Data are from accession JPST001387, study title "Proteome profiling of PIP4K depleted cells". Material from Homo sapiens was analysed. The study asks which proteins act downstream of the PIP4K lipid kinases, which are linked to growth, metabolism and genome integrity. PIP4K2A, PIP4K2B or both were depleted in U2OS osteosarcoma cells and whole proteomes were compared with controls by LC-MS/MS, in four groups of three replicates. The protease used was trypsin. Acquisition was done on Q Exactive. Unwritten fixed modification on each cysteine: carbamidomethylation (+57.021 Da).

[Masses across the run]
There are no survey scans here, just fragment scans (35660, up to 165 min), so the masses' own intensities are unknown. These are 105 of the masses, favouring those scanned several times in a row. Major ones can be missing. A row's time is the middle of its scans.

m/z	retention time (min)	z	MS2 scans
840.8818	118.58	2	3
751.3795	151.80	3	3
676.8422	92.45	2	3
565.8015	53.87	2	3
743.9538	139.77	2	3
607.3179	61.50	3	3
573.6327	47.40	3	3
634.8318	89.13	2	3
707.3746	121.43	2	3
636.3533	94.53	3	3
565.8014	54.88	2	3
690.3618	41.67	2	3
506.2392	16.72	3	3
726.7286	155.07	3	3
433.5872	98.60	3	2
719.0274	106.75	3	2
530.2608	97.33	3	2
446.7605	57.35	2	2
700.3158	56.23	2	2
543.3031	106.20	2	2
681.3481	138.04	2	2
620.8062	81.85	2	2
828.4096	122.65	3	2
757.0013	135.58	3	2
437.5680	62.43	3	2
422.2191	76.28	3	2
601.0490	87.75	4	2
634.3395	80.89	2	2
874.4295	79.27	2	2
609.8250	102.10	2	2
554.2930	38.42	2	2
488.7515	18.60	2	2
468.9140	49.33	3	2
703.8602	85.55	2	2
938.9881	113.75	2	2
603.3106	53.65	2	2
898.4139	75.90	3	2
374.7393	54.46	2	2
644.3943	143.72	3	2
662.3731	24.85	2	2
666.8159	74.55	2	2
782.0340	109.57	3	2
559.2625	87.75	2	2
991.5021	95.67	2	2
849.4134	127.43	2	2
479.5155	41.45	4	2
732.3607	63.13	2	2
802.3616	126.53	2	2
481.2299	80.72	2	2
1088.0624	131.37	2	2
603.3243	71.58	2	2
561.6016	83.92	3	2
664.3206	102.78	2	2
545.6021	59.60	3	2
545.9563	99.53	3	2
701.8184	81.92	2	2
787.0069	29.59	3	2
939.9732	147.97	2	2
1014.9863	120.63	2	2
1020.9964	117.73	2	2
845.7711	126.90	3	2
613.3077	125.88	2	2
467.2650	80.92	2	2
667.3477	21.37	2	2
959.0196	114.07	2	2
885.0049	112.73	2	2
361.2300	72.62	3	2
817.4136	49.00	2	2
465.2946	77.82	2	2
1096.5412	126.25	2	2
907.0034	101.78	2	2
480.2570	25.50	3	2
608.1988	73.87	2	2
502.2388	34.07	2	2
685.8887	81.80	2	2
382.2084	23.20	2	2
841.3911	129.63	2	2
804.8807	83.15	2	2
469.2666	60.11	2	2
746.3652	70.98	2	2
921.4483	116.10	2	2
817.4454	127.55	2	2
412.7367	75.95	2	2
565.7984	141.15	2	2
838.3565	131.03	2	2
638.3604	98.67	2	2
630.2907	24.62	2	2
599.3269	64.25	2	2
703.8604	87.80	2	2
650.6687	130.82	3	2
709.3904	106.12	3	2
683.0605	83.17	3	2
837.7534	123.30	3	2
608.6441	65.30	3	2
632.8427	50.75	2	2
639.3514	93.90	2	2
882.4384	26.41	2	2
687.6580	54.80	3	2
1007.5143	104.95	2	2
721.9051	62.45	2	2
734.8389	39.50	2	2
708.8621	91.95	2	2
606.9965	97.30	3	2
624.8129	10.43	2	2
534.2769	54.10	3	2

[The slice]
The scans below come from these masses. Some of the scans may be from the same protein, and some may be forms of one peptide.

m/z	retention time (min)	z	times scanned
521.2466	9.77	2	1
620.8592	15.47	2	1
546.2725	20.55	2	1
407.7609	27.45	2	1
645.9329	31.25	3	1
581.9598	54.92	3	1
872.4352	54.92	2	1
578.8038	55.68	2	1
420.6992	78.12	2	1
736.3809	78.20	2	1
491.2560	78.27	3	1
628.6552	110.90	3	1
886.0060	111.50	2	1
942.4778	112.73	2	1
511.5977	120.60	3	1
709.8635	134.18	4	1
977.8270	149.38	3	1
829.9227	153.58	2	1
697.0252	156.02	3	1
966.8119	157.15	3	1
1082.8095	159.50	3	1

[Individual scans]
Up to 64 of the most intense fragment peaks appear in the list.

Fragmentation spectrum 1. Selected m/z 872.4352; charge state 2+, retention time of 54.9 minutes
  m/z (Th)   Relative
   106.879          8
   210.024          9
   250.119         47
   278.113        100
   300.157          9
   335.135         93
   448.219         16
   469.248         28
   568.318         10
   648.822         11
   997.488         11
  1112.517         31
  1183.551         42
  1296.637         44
Peak labels:
469.248: y4
568.318: y5
997.488: y9
1112.517: y10
1183.551: y11
1296.637: y12
648.822: y12 2+
278.113: b2
335.135: b3
448.219: b4
250.119: a2
Peptide matches: {"NYGILADATEQVGQHK": 0.99}

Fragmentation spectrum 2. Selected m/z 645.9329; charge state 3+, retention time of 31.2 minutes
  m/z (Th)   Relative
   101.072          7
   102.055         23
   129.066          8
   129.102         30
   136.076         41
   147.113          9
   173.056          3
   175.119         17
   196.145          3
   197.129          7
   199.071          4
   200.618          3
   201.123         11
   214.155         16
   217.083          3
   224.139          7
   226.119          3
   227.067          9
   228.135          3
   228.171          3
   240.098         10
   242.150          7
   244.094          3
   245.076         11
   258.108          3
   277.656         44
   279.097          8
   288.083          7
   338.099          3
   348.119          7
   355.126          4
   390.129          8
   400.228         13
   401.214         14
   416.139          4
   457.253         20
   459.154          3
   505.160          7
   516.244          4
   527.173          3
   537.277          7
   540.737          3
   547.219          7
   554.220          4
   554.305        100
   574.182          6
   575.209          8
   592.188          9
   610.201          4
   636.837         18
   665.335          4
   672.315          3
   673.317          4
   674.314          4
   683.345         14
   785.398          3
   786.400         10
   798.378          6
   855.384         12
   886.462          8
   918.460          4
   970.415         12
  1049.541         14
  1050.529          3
Peak labels:
175.119: y1
400.228: y3
200.618: y3 2+
457.253: y4
554.305: y5
277.656: y5 2+
683.345: y6
798.378: y7
855.384: y8
970.415: y9
245.076: b2
610.201: b5
537.277: y5-NH3
665.335: y6-H2O
540.737: y10-H2O 2+
227.067: b2-H2O
390.129: b3-H2O
505.160: b4-H2O
592.188: b5-H2O
102.055: a1
217.083: a2
173.056: int. DG
226.119: int. PQ
240.098: int. EQ-H2O
244.094: int. QD
258.108: int. EQ
279.097: int. DY
288.083: int. DGD
416.139: int. QDGD
101.072: imm Q
136.076: imm Y
Peptide matches: {"EDYDSVEQDGDEPGPQR": 0.99}

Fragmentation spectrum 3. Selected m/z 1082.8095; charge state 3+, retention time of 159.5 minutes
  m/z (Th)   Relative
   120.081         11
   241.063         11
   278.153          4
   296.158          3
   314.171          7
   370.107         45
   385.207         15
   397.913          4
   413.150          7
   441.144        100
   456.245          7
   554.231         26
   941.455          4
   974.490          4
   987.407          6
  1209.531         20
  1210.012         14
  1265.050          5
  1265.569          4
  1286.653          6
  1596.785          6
Peak labels: none made
Peptide matches: no peptide assigned

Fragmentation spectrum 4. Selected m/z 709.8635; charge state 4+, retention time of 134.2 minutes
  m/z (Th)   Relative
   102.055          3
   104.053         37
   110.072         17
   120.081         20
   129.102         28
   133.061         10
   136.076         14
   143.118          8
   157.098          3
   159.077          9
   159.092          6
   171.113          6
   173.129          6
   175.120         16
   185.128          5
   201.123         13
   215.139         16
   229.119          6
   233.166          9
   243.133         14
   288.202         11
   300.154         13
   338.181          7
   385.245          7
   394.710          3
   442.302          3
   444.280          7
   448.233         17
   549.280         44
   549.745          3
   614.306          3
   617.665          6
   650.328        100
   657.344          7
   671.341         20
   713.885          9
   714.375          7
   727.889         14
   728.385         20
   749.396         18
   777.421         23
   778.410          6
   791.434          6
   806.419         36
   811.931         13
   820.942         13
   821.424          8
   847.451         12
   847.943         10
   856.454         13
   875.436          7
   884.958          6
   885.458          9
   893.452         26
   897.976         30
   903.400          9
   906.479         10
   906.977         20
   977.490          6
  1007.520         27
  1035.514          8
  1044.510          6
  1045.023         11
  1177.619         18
Peak labels:
175.120: y1
288.202: y2
448.233: y3
549.280: y4
650.328: y5
749.396: y6
806.419: y7
893.452: y8
444.280: b4
977.490: b9
671.341: b12 2+
727.889: b13 2+
777.421: b14 2+
820.942: b15 2+
856.454: b16 2+
906.977: b17 2+
1044.510: b20 2+
875.436: y8-H2O
394.710: b7-NH3 2+
811.931: b15-H2O 2+
847.451: b16-H2O 2+
847.943: b16-NH3 2+
897.976: b17-H2O 2+
1035.514: b20-H2O 2+
129.102: int. GV-CO
157.098: int. GV
159.077: int. SA
173.129: int. VT-CO
201.123: int. VT
215.139: int. LT
229.119: int. DL
300.154: int. TTP
104.053: imm M
110.072: imm H
136.076: imm Y
728.385: b13 2+ 13C
Peptide matches: {"KLTTPTYGDLNHLVSATMSGVTTCLR": 0.99}

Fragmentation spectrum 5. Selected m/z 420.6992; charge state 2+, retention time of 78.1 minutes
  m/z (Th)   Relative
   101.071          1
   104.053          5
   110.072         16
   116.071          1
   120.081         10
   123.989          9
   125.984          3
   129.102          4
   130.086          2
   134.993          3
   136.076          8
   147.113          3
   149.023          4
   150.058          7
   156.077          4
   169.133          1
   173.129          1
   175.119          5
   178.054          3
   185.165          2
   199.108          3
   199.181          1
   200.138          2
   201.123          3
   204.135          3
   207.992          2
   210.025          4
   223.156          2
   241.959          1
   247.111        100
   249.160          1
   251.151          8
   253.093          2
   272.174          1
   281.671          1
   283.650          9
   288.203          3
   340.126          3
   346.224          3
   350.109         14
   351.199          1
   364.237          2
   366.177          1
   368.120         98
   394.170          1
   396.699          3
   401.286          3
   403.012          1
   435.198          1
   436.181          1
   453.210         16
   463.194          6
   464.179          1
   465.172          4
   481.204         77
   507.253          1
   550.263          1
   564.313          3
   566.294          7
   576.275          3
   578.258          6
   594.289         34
Peak labels:
150.058: y1
247.111: y2
368.120: b3
481.204: b4
594.289: b5
350.109: b3-H2O
463.194: b4-H2O
576.275: b5-H2O
340.126: a3
453.210: a4
566.294: a5
223.156: int. HL-CO
251.151: int. HL
253.093: int. DH
364.237: int. HLL
366.177: int. DHL
104.053: imm M
110.072: imm H
Peptide matches: {"DDHLLPM": 0.95}

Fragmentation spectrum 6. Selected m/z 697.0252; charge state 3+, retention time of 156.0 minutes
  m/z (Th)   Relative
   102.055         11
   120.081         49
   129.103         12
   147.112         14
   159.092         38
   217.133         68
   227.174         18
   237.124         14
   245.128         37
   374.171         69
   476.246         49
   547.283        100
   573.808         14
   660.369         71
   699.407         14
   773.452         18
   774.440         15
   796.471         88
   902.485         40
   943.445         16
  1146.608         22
Peak labels:
147.112: y1
476.246: y5
547.283: y6
660.369: y7
773.452: y8
902.485: y9
1146.608: y11
573.808: y11 2+
943.445: b8
129.103: y1-H2O
102.055: a1
217.133: int. PF-CO
227.174: int. LL
245.128: int. PF
374.171: int. PFE
120.081: imm F
159.092: imm W
Peptide matches: {"EALQSDWLPFELLASGGQK": 0.90}

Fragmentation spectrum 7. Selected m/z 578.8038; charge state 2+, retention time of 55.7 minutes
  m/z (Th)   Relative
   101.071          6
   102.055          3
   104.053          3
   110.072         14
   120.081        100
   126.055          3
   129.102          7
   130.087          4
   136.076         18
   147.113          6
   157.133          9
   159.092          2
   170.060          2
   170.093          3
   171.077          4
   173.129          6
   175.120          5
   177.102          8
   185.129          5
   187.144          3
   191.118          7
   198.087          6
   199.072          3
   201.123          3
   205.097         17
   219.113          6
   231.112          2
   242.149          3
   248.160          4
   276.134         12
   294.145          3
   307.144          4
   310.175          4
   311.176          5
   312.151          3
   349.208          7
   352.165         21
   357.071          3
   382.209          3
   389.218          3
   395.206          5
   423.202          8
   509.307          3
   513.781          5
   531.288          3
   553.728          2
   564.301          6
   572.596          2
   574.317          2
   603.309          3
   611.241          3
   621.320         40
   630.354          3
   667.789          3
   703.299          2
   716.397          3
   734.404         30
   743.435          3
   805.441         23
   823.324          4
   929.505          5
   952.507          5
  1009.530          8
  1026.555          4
Peak labels:
147.113: y1
248.160: y2
349.208: y3
564.301: y5
621.320: y6
734.404: y7
805.441: y8
952.507: y9
1009.530: y10
205.097: b2
352.165: b3
423.202: b4
129.102: y1-H2O
130.087: y1-NH3
603.309: y6-H2O
716.397: y7-H2O
177.102: a2
395.206: a4
157.133: int. AI-CO
185.129: int. AI
191.118: int. FA-CO
219.113: int. FA
242.149: int. AIG
276.134: int. GFA
389.218: int. GFAI
101.071: imm Q
120.081: imm F
Peptide matches: {"FGFAIGSQTTK": 0.99}

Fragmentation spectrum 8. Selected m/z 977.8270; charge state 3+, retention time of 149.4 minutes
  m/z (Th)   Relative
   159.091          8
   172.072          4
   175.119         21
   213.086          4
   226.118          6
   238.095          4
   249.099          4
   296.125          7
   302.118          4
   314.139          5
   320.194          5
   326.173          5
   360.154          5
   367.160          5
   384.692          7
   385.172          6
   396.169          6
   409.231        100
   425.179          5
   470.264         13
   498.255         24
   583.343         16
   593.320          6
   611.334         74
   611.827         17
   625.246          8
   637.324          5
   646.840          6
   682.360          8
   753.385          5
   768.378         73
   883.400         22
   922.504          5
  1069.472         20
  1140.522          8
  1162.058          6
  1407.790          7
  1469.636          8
Peak labels:
175.119: y1
409.231: y3
768.378: y6
384.692: y6 2+
883.400: y7
1069.472: y8
1140.522: y9
326.173: b3
498.255: b5
611.334: b6
593.320: b6-H2O
470.264: a5
583.343: a6
172.072: int. NG
213.086: int. PD
360.154: int. DPF
385.172: int. PDTA
159.091: imm W
Peptide matches: {"LPDTALPTLQNGAAVTDLAWDPFDPHR": 0.90}

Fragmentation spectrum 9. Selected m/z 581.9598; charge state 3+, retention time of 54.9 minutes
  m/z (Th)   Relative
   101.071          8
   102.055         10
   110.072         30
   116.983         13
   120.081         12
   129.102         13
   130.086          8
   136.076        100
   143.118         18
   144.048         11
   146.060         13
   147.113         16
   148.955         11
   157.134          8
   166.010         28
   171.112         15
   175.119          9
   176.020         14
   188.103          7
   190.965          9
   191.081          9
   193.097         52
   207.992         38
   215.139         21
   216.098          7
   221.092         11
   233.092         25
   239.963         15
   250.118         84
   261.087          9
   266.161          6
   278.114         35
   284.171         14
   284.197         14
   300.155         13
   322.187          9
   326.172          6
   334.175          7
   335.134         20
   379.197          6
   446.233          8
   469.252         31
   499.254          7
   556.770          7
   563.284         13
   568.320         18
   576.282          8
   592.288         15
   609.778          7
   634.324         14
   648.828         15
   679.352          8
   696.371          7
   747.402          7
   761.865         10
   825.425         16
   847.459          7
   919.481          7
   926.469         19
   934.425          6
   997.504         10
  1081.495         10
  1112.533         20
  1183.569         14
Same neutral mass as scan 1, at another charge and at about the same time. Shared peaks include scan 1's b2, b3, y4, y5, y9, y10, y11 and y12 2+.
Peak labels:
147.113: y1
284.171: y2
469.252: y4
568.320: y5
825.425: y7
926.469: y8
997.504: y9
499.254: y9 2+
1112.533: y10
556.770: y10 2+
1183.569: y11
592.288: y11 2+
648.828: y12 2+
278.114: b2
335.134: b3
129.102: y1-H2O
130.086: y1-NH3
266.161: y2-H2O
679.352: y6-NH3
261.087: b2-NH3
250.118: a2
576.282: parent-NH3 3+
143.118: int. GI-CO
171.112: int. GI
193.097: int. YG-CO
221.092: int. YG
284.197: int. GIL
300.155: int. LAD
334.175: int. YGI
101.071: imm Q
102.055: imm E
110.072: imm H
136.076: imm Y
Peptide matches: {"NYGILADATEQVGQHK": 0.99}

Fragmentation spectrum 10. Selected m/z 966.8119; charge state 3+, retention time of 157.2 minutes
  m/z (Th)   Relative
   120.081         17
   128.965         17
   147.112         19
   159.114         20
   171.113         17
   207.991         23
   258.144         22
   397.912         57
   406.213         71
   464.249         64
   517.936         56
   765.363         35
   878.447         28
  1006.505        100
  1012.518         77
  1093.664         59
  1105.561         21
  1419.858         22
Peak labels:
147.112: y1
406.213: y3
765.363: y6
878.447: y7
1006.505: y9
258.144: b3
159.114: a2
171.113: int. VA
464.249: int. PPTPA
Peptide matches: {"SVADGQESTPPTPAPTSGIVGALMEVMQK": 0.90}

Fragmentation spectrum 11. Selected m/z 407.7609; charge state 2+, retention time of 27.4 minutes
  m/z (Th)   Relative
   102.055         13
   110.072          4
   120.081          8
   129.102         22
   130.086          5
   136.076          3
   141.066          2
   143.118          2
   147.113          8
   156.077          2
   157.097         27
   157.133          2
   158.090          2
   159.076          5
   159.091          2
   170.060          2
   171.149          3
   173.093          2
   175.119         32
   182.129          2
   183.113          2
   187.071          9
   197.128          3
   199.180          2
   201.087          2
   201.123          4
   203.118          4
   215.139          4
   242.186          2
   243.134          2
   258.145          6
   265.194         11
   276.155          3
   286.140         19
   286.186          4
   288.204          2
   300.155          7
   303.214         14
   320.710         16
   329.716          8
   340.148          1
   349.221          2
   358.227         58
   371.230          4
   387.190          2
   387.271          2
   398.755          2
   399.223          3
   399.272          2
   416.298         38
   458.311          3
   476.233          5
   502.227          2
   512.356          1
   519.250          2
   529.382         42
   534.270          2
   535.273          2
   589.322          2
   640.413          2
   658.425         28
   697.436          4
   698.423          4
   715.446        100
Peak labels:
175.119: y1
288.204: y2
416.298: y3
529.382: y4
265.194: y4 2+
187.071: b2
286.140: b3
399.223: b4
158.090: y1-NH3
399.272: y3-NH3
512.356: y4-NH3
102.055: a1
159.076: a2
258.145: a3
371.230: a4
398.755: parent-H2O 2+
Peptide matches: {"EGVIKIR": 0.80}

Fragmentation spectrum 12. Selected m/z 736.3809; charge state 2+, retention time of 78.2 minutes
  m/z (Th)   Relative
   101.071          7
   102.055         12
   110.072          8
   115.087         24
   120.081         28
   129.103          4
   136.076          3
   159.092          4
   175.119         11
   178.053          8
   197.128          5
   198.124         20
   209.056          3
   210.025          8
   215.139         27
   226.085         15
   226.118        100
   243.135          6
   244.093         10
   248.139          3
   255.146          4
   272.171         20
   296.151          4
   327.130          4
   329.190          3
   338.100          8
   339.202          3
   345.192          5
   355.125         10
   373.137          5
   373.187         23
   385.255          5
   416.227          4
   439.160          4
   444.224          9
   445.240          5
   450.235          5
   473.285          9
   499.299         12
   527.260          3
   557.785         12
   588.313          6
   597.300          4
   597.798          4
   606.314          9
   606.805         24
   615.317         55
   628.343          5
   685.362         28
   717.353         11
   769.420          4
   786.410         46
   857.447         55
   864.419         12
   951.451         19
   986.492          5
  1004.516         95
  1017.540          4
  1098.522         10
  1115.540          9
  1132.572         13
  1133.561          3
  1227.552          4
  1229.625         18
Peak labels:
175.119: y1
272.171: y2
385.255: y3
499.299: y4
628.343: y5
685.362: y6
786.410: y7
857.447: y8
1004.516: y9
1132.572: y10
1229.625: y11
243.135: b2
615.317: b5
255.146: y2-NH3
1115.540: y10-NH3
557.785: y10-H2O 2+
606.314: y11-H2O 2+
606.805: y11-NH3 2+
450.235: b4-H2O
597.300: b5-H2O
102.055: a1
215.139: a2
198.124: int. PQ-CO
226.118: int. PQ
244.093: int. EN
339.202: int. LPQ
373.187: int. PQF
444.224: int. PQFA
101.071: imm Q
120.081: imm F
Peptide matches: {"ELPQFATGENLPR": 0.99}

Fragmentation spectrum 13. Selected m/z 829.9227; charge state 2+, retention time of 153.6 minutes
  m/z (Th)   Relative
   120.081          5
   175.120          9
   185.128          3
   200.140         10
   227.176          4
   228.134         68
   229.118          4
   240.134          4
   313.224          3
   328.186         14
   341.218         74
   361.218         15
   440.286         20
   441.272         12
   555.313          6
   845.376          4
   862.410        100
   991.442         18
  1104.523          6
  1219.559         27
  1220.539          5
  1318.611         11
Peak labels:
175.120: y1
361.218: y3
862.410: y8
991.442: y9
1104.523: y10
1219.559: y11
1318.611: y12
228.134: b2
341.218: b3
440.286: b4
555.313: b5
845.376: y8-NH3
200.140: a2
313.224: a3
227.176: int. IL
229.118: int. DL
328.186: int. LVD
441.272: int. ILVD
Peptide matches: {"(carb)-AILVDLEPGTMDSVR": 0.85}

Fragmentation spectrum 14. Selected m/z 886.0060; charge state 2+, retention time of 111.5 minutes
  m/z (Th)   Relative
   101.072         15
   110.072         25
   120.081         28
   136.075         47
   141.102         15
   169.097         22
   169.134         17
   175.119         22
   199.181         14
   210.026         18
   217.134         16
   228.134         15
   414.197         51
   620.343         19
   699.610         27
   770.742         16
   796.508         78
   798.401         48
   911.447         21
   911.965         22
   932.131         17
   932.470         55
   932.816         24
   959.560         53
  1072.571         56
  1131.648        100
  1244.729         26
Peak labels:
175.119: y1
796.508: y7
959.560: y8
1131.648: y10
1244.729: y11
228.134: b2
414.197: b4
1072.571: b10
101.072: imm Q
136.075: imm Y
Peptide matches: {"INGELITAYPQVVVVR": 0.99}

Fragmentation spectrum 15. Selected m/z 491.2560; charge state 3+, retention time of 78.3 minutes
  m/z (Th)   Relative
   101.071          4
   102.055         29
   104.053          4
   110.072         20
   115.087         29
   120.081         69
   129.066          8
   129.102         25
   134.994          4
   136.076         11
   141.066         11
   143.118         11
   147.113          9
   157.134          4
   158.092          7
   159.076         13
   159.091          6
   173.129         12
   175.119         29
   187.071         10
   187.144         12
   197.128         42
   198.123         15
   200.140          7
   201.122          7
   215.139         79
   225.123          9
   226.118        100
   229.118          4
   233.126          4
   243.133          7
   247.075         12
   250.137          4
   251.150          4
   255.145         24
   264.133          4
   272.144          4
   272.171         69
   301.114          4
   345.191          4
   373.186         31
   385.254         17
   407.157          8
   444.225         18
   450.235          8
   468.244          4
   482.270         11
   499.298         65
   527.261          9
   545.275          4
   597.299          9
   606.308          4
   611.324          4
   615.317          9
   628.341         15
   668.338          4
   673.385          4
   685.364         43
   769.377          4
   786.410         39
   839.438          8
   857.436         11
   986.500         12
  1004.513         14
The same neutral mass as scan 12, at another charge and at about the same time. Shared peaks include that scan's y1, y2, y3, y4, y5, y6, y7 and y9.
Peak labels:
175.119: y1
272.171: y2
385.254: y3
499.298: y4
628.341: y5
685.364: y6
786.410: y7
1004.513: y9
243.133: b2
468.244: b4
615.317: b5
158.092: y1-NH3
255.145: y2-NH3
482.270: y4-NH3
839.438: y8-H2O
986.500: y9-H2O
606.308: y11-H2O 2+
225.123: b2-H2O
450.235: b4-H2O
597.299: b5-H2O
668.338: b6-H2O
102.055: a1
215.139: a2
141.066: int. TG-H2O
159.076: int. TG
187.071: int. GE
198.123: int. PQ-CO
226.118: int. PQ
301.114: int. GEN
373.186: int. PQF
444.225: int. PQFA
545.275: int. PQFAT
101.071: imm Q
120.081: imm F
Peptide matches: {"ELPQFATGENLPR": 0.99}

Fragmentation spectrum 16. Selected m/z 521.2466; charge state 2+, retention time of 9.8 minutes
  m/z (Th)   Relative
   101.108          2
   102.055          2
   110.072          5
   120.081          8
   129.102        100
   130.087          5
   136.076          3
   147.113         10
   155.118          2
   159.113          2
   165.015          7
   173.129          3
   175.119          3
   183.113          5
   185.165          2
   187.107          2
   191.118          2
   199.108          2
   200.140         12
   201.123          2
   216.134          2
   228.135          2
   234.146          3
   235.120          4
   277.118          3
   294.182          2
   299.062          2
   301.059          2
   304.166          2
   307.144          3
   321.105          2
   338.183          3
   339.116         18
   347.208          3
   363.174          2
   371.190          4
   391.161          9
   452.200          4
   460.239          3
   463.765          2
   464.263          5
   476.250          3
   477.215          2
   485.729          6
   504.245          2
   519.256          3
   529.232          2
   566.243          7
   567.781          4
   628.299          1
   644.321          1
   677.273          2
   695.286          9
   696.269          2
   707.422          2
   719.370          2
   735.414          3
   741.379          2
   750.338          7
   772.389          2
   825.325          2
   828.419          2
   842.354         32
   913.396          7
Peak labels:
147.113: y1
695.286: y5
842.354: y6
913.396: y7
200.140: b2
347.208: b3
129.102: y1-H2O
130.087: y1-NH3
677.273: y5-H2O
825.325: y6-NH3
183.113: b2-NH3
460.239: b4-H2O
101.108: a1
102.055: imm E
120.081: imm F
Peptide matches: {"KAFMECQK": 0.85, "KAFEMCQK": 0.10}

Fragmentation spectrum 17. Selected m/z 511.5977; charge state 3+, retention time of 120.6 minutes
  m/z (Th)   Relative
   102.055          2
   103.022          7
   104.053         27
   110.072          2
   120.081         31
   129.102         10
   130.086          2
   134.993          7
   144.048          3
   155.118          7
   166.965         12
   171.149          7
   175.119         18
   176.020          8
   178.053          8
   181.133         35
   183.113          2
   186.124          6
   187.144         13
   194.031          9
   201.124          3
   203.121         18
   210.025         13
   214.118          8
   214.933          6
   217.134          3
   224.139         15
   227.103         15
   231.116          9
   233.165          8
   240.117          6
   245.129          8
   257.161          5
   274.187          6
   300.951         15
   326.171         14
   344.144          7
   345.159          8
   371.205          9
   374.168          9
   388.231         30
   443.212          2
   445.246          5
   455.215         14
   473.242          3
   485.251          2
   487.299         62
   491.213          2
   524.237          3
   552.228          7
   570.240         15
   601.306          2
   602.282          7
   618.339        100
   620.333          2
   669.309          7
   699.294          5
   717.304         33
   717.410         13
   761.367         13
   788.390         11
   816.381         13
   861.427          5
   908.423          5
Peak labels:
175.119: y1
274.187: y2
388.231: y3
487.299: y4
618.339: y5
717.410: y6
245.129: b2
374.168: b3
473.242: b4
602.282: b5
717.304: b6
816.381: b7
257.161: y2-NH3
371.205: y3-NH3
601.306: y5-NH3
699.294: b6-H2O
217.134: a2
445.246: a4
186.124: int. VN-CO
203.121: int. VM-CO
214.118: int. VN
227.103: int. PE
231.116: int. VM
326.171: int. PEV
344.144: int. VED
345.159: int. MVN
443.212: int. VEDV
455.215: int. PEVE
570.240: int. PEVED
669.309: int. PEVEDV
102.055: imm E
104.053: imm M
120.081: imm F
Peptide matches: {"FPEVEDVVMVNVR": 0.99}

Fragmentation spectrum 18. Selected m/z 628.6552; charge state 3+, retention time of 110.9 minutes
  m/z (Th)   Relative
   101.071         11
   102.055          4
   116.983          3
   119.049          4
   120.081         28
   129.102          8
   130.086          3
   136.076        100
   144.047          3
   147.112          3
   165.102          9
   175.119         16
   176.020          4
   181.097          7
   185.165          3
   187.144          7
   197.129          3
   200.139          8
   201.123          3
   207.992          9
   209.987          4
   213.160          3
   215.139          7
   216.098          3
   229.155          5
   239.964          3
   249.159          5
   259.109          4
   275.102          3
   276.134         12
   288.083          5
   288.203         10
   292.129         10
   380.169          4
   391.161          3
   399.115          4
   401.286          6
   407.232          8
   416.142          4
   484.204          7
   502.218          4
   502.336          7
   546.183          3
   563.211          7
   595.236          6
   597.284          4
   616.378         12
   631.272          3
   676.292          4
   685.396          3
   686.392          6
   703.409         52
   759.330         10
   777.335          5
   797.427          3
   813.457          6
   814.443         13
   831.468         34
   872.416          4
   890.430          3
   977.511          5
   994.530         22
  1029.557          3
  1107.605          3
Peak labels:
175.119: y1
288.203: y2
401.286: y3
502.336: y4
616.378: y5
703.409: y6
831.468: y7
994.530: y8
1107.605: y9
276.134: b2
391.161: b3
563.211: b5
676.292: b6
777.335: b7
890.430: b8
685.396: y6-H2O
813.457: y7-H2O
814.443: y7-NH3
407.232: y7-H2O 2+
977.511: y8-NH3
259.109: b2-NH3
546.183: b5-NH3
759.330: b7-H2O
872.416: b8-H2O
187.144: int. LT-CO
197.129: int. LT-H2O
215.139: int. LT
216.098: int. QS
288.083: int. DGD
292.129: int. YQ
416.142: int. QDGD
101.071: imm Q
120.081: imm F
136.076: imm Y
Peptide matches: {"FQDGDLTLYQSNTILR": 0.99}

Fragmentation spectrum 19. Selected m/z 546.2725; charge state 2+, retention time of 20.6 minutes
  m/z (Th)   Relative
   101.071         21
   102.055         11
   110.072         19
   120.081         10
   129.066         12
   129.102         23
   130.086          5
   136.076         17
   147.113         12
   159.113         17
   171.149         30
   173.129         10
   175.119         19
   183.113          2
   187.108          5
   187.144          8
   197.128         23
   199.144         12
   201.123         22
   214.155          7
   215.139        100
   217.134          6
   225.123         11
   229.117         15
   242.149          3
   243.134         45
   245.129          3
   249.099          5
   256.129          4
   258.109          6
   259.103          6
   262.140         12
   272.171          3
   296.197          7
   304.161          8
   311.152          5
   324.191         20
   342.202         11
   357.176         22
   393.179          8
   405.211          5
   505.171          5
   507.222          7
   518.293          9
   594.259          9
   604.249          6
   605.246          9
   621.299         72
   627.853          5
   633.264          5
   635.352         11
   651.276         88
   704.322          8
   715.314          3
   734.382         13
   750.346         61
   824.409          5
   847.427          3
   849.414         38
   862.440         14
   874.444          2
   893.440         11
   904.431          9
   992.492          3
Peak labels:
147.113: y1
262.140: y2
393.179: y3
507.222: y4
594.259: y5
651.276: y6
750.346: y7
849.414: y8
243.134: b2
342.202: b3
129.102: y1-H2O
130.086: y1-NH3
633.264: y6-H2O
225.123: b2-H2O
324.191: b3-H2O
102.055: a1
215.139: a2
171.149: int. VV-CO
199.144: int. VV
259.103: int. GSN
Peptide matches: {"EIVVGSNMDK": 0.99}

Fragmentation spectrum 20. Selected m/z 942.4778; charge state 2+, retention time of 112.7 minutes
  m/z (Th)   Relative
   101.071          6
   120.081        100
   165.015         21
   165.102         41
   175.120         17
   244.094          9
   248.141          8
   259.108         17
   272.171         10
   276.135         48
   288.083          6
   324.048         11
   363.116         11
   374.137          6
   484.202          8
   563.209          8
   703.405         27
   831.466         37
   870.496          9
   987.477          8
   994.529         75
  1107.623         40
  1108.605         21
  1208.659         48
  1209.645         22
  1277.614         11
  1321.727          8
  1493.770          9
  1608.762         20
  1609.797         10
The same neutral mass as scan 18, in a different charge state, but 2 min later. The peaks in common include that scan's b2, b5, y1, y6, y7, y8 and y9.
Peak labels:
175.120: y1
703.405: y6
831.466: y7
994.529: y8
1107.623: y9
1208.659: y10
1321.727: y11
1493.770: y13
276.135: b2
563.209: b5
259.108: b2-NH3
374.137: b3-NH3
248.141: a2
244.094: int. QD
288.083: int. DGD
101.071: imm Q
120.081: imm F
Peptide matches: {"FQDGDLTLYQSNTILR": 0.99}

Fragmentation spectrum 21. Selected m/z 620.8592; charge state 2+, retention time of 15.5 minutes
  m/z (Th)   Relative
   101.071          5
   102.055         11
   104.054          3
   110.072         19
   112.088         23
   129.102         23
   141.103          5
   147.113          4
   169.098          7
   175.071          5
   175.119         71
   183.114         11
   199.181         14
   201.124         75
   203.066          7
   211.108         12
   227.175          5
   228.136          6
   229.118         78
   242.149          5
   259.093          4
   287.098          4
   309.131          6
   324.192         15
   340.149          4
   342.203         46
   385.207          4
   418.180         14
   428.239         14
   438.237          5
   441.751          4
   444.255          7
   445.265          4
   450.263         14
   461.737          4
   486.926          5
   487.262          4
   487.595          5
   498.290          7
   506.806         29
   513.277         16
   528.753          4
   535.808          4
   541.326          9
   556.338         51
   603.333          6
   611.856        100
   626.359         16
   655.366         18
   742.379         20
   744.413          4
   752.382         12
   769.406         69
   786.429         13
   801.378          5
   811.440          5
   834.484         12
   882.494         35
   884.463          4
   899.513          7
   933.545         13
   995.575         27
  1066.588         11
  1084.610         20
Peak labels:
175.119: y1
445.265: y3
786.429: y6
899.513: y7
450.263: y7 2+
506.806: y8 2+
556.338: y9 2+
229.118: b2
342.203: b3
1066.588: b9
428.239: y3-NH3
541.326: y4-NH3
655.366: y5-NH3
769.406: y6-NH3
385.207: y6-NH3 2+
882.494: y7-NH3
441.751: y7-NH3 2+
995.575: y8-NH3
498.290: y8-NH3 2+
211.108: b2-H2O
324.192: b3-H2O
102.055: a1
201.124: a2
611.856: parent-H2O 2+
199.181: int. LI-CO
227.175: int. LI
228.136: int. IN
112.088: imm R-NH3
Peptide matches: {"EVLINNINRR": 0.99}

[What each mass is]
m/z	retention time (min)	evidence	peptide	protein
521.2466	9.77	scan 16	KAFMECQK	GTF3C1
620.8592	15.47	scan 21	EVLINNINRR	EIF2S1
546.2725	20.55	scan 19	EIVVGSNMDK	CDK11A (or a close relative)
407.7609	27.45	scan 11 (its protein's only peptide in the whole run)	EGVIKIR (uncertain)	HARS2, if the peptide is right (rests on one peptide)
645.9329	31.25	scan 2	EDYDSVEQDGDEPGPQR	RBM8A
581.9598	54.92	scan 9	NYGILADATEQVGQHK	API5
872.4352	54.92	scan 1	NYGILADATEQVGQHK	API5
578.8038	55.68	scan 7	FGFAIGSQTTK	PCNP
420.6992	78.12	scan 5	DDHLLPM	M6PR
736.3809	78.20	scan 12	ELPQFATGENLPR	API5
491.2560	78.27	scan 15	ELPQFATGENLPR	API5
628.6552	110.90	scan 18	FQDGDLTLYQSNTILR	GSTP1
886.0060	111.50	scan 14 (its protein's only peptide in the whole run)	INGELITAYPQVVVVR	RIMKLB (rests on one peptide)
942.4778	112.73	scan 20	FQDGDLTLYQSNTILR	GSTP1
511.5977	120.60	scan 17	FPEVEDVVMVNVR	EIF2S1
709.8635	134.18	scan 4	KLTTPTYGDLNHLVSATMSGVTTCLR	TUBB (or a close relative)
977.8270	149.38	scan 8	LPDTALPTLQNGAAVTDLAWDPFDPHR	CORO7
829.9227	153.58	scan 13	(carb)-AILVDLEPGTMDSVR	TUBB (or a close relative)
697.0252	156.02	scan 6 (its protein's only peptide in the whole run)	EALQSDWLPFELLASGGQK	UBXN6 (rests on one peptide)
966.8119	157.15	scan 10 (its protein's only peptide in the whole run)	SVADGQESTPPTPAPTSGIVGALMEVMQK	WASL (rests on one peptide)
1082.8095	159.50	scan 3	not assigned	-

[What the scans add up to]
- Scans 1, 9, 12 and 15: 2 peptides of Apoptosis inhibitor 5 (API5, Q9BZZ5). These scans cover residues 10-25 and 85-97 of its 524 residues.
- Scans 4 and 13: 2 peptides of Tubulin beta chain (TUBB, P07437). These scans cover residues 63-77 and 216-241 of its 444 residues. Each could also come from a close relative.
- Scans 17 and 21: 2 peptides of Eukaryotic translation initiation factor 2 subunit 1 (EIF2S1, P05198). These scans cover residues 13-25 and 174-183 of its 315 residues.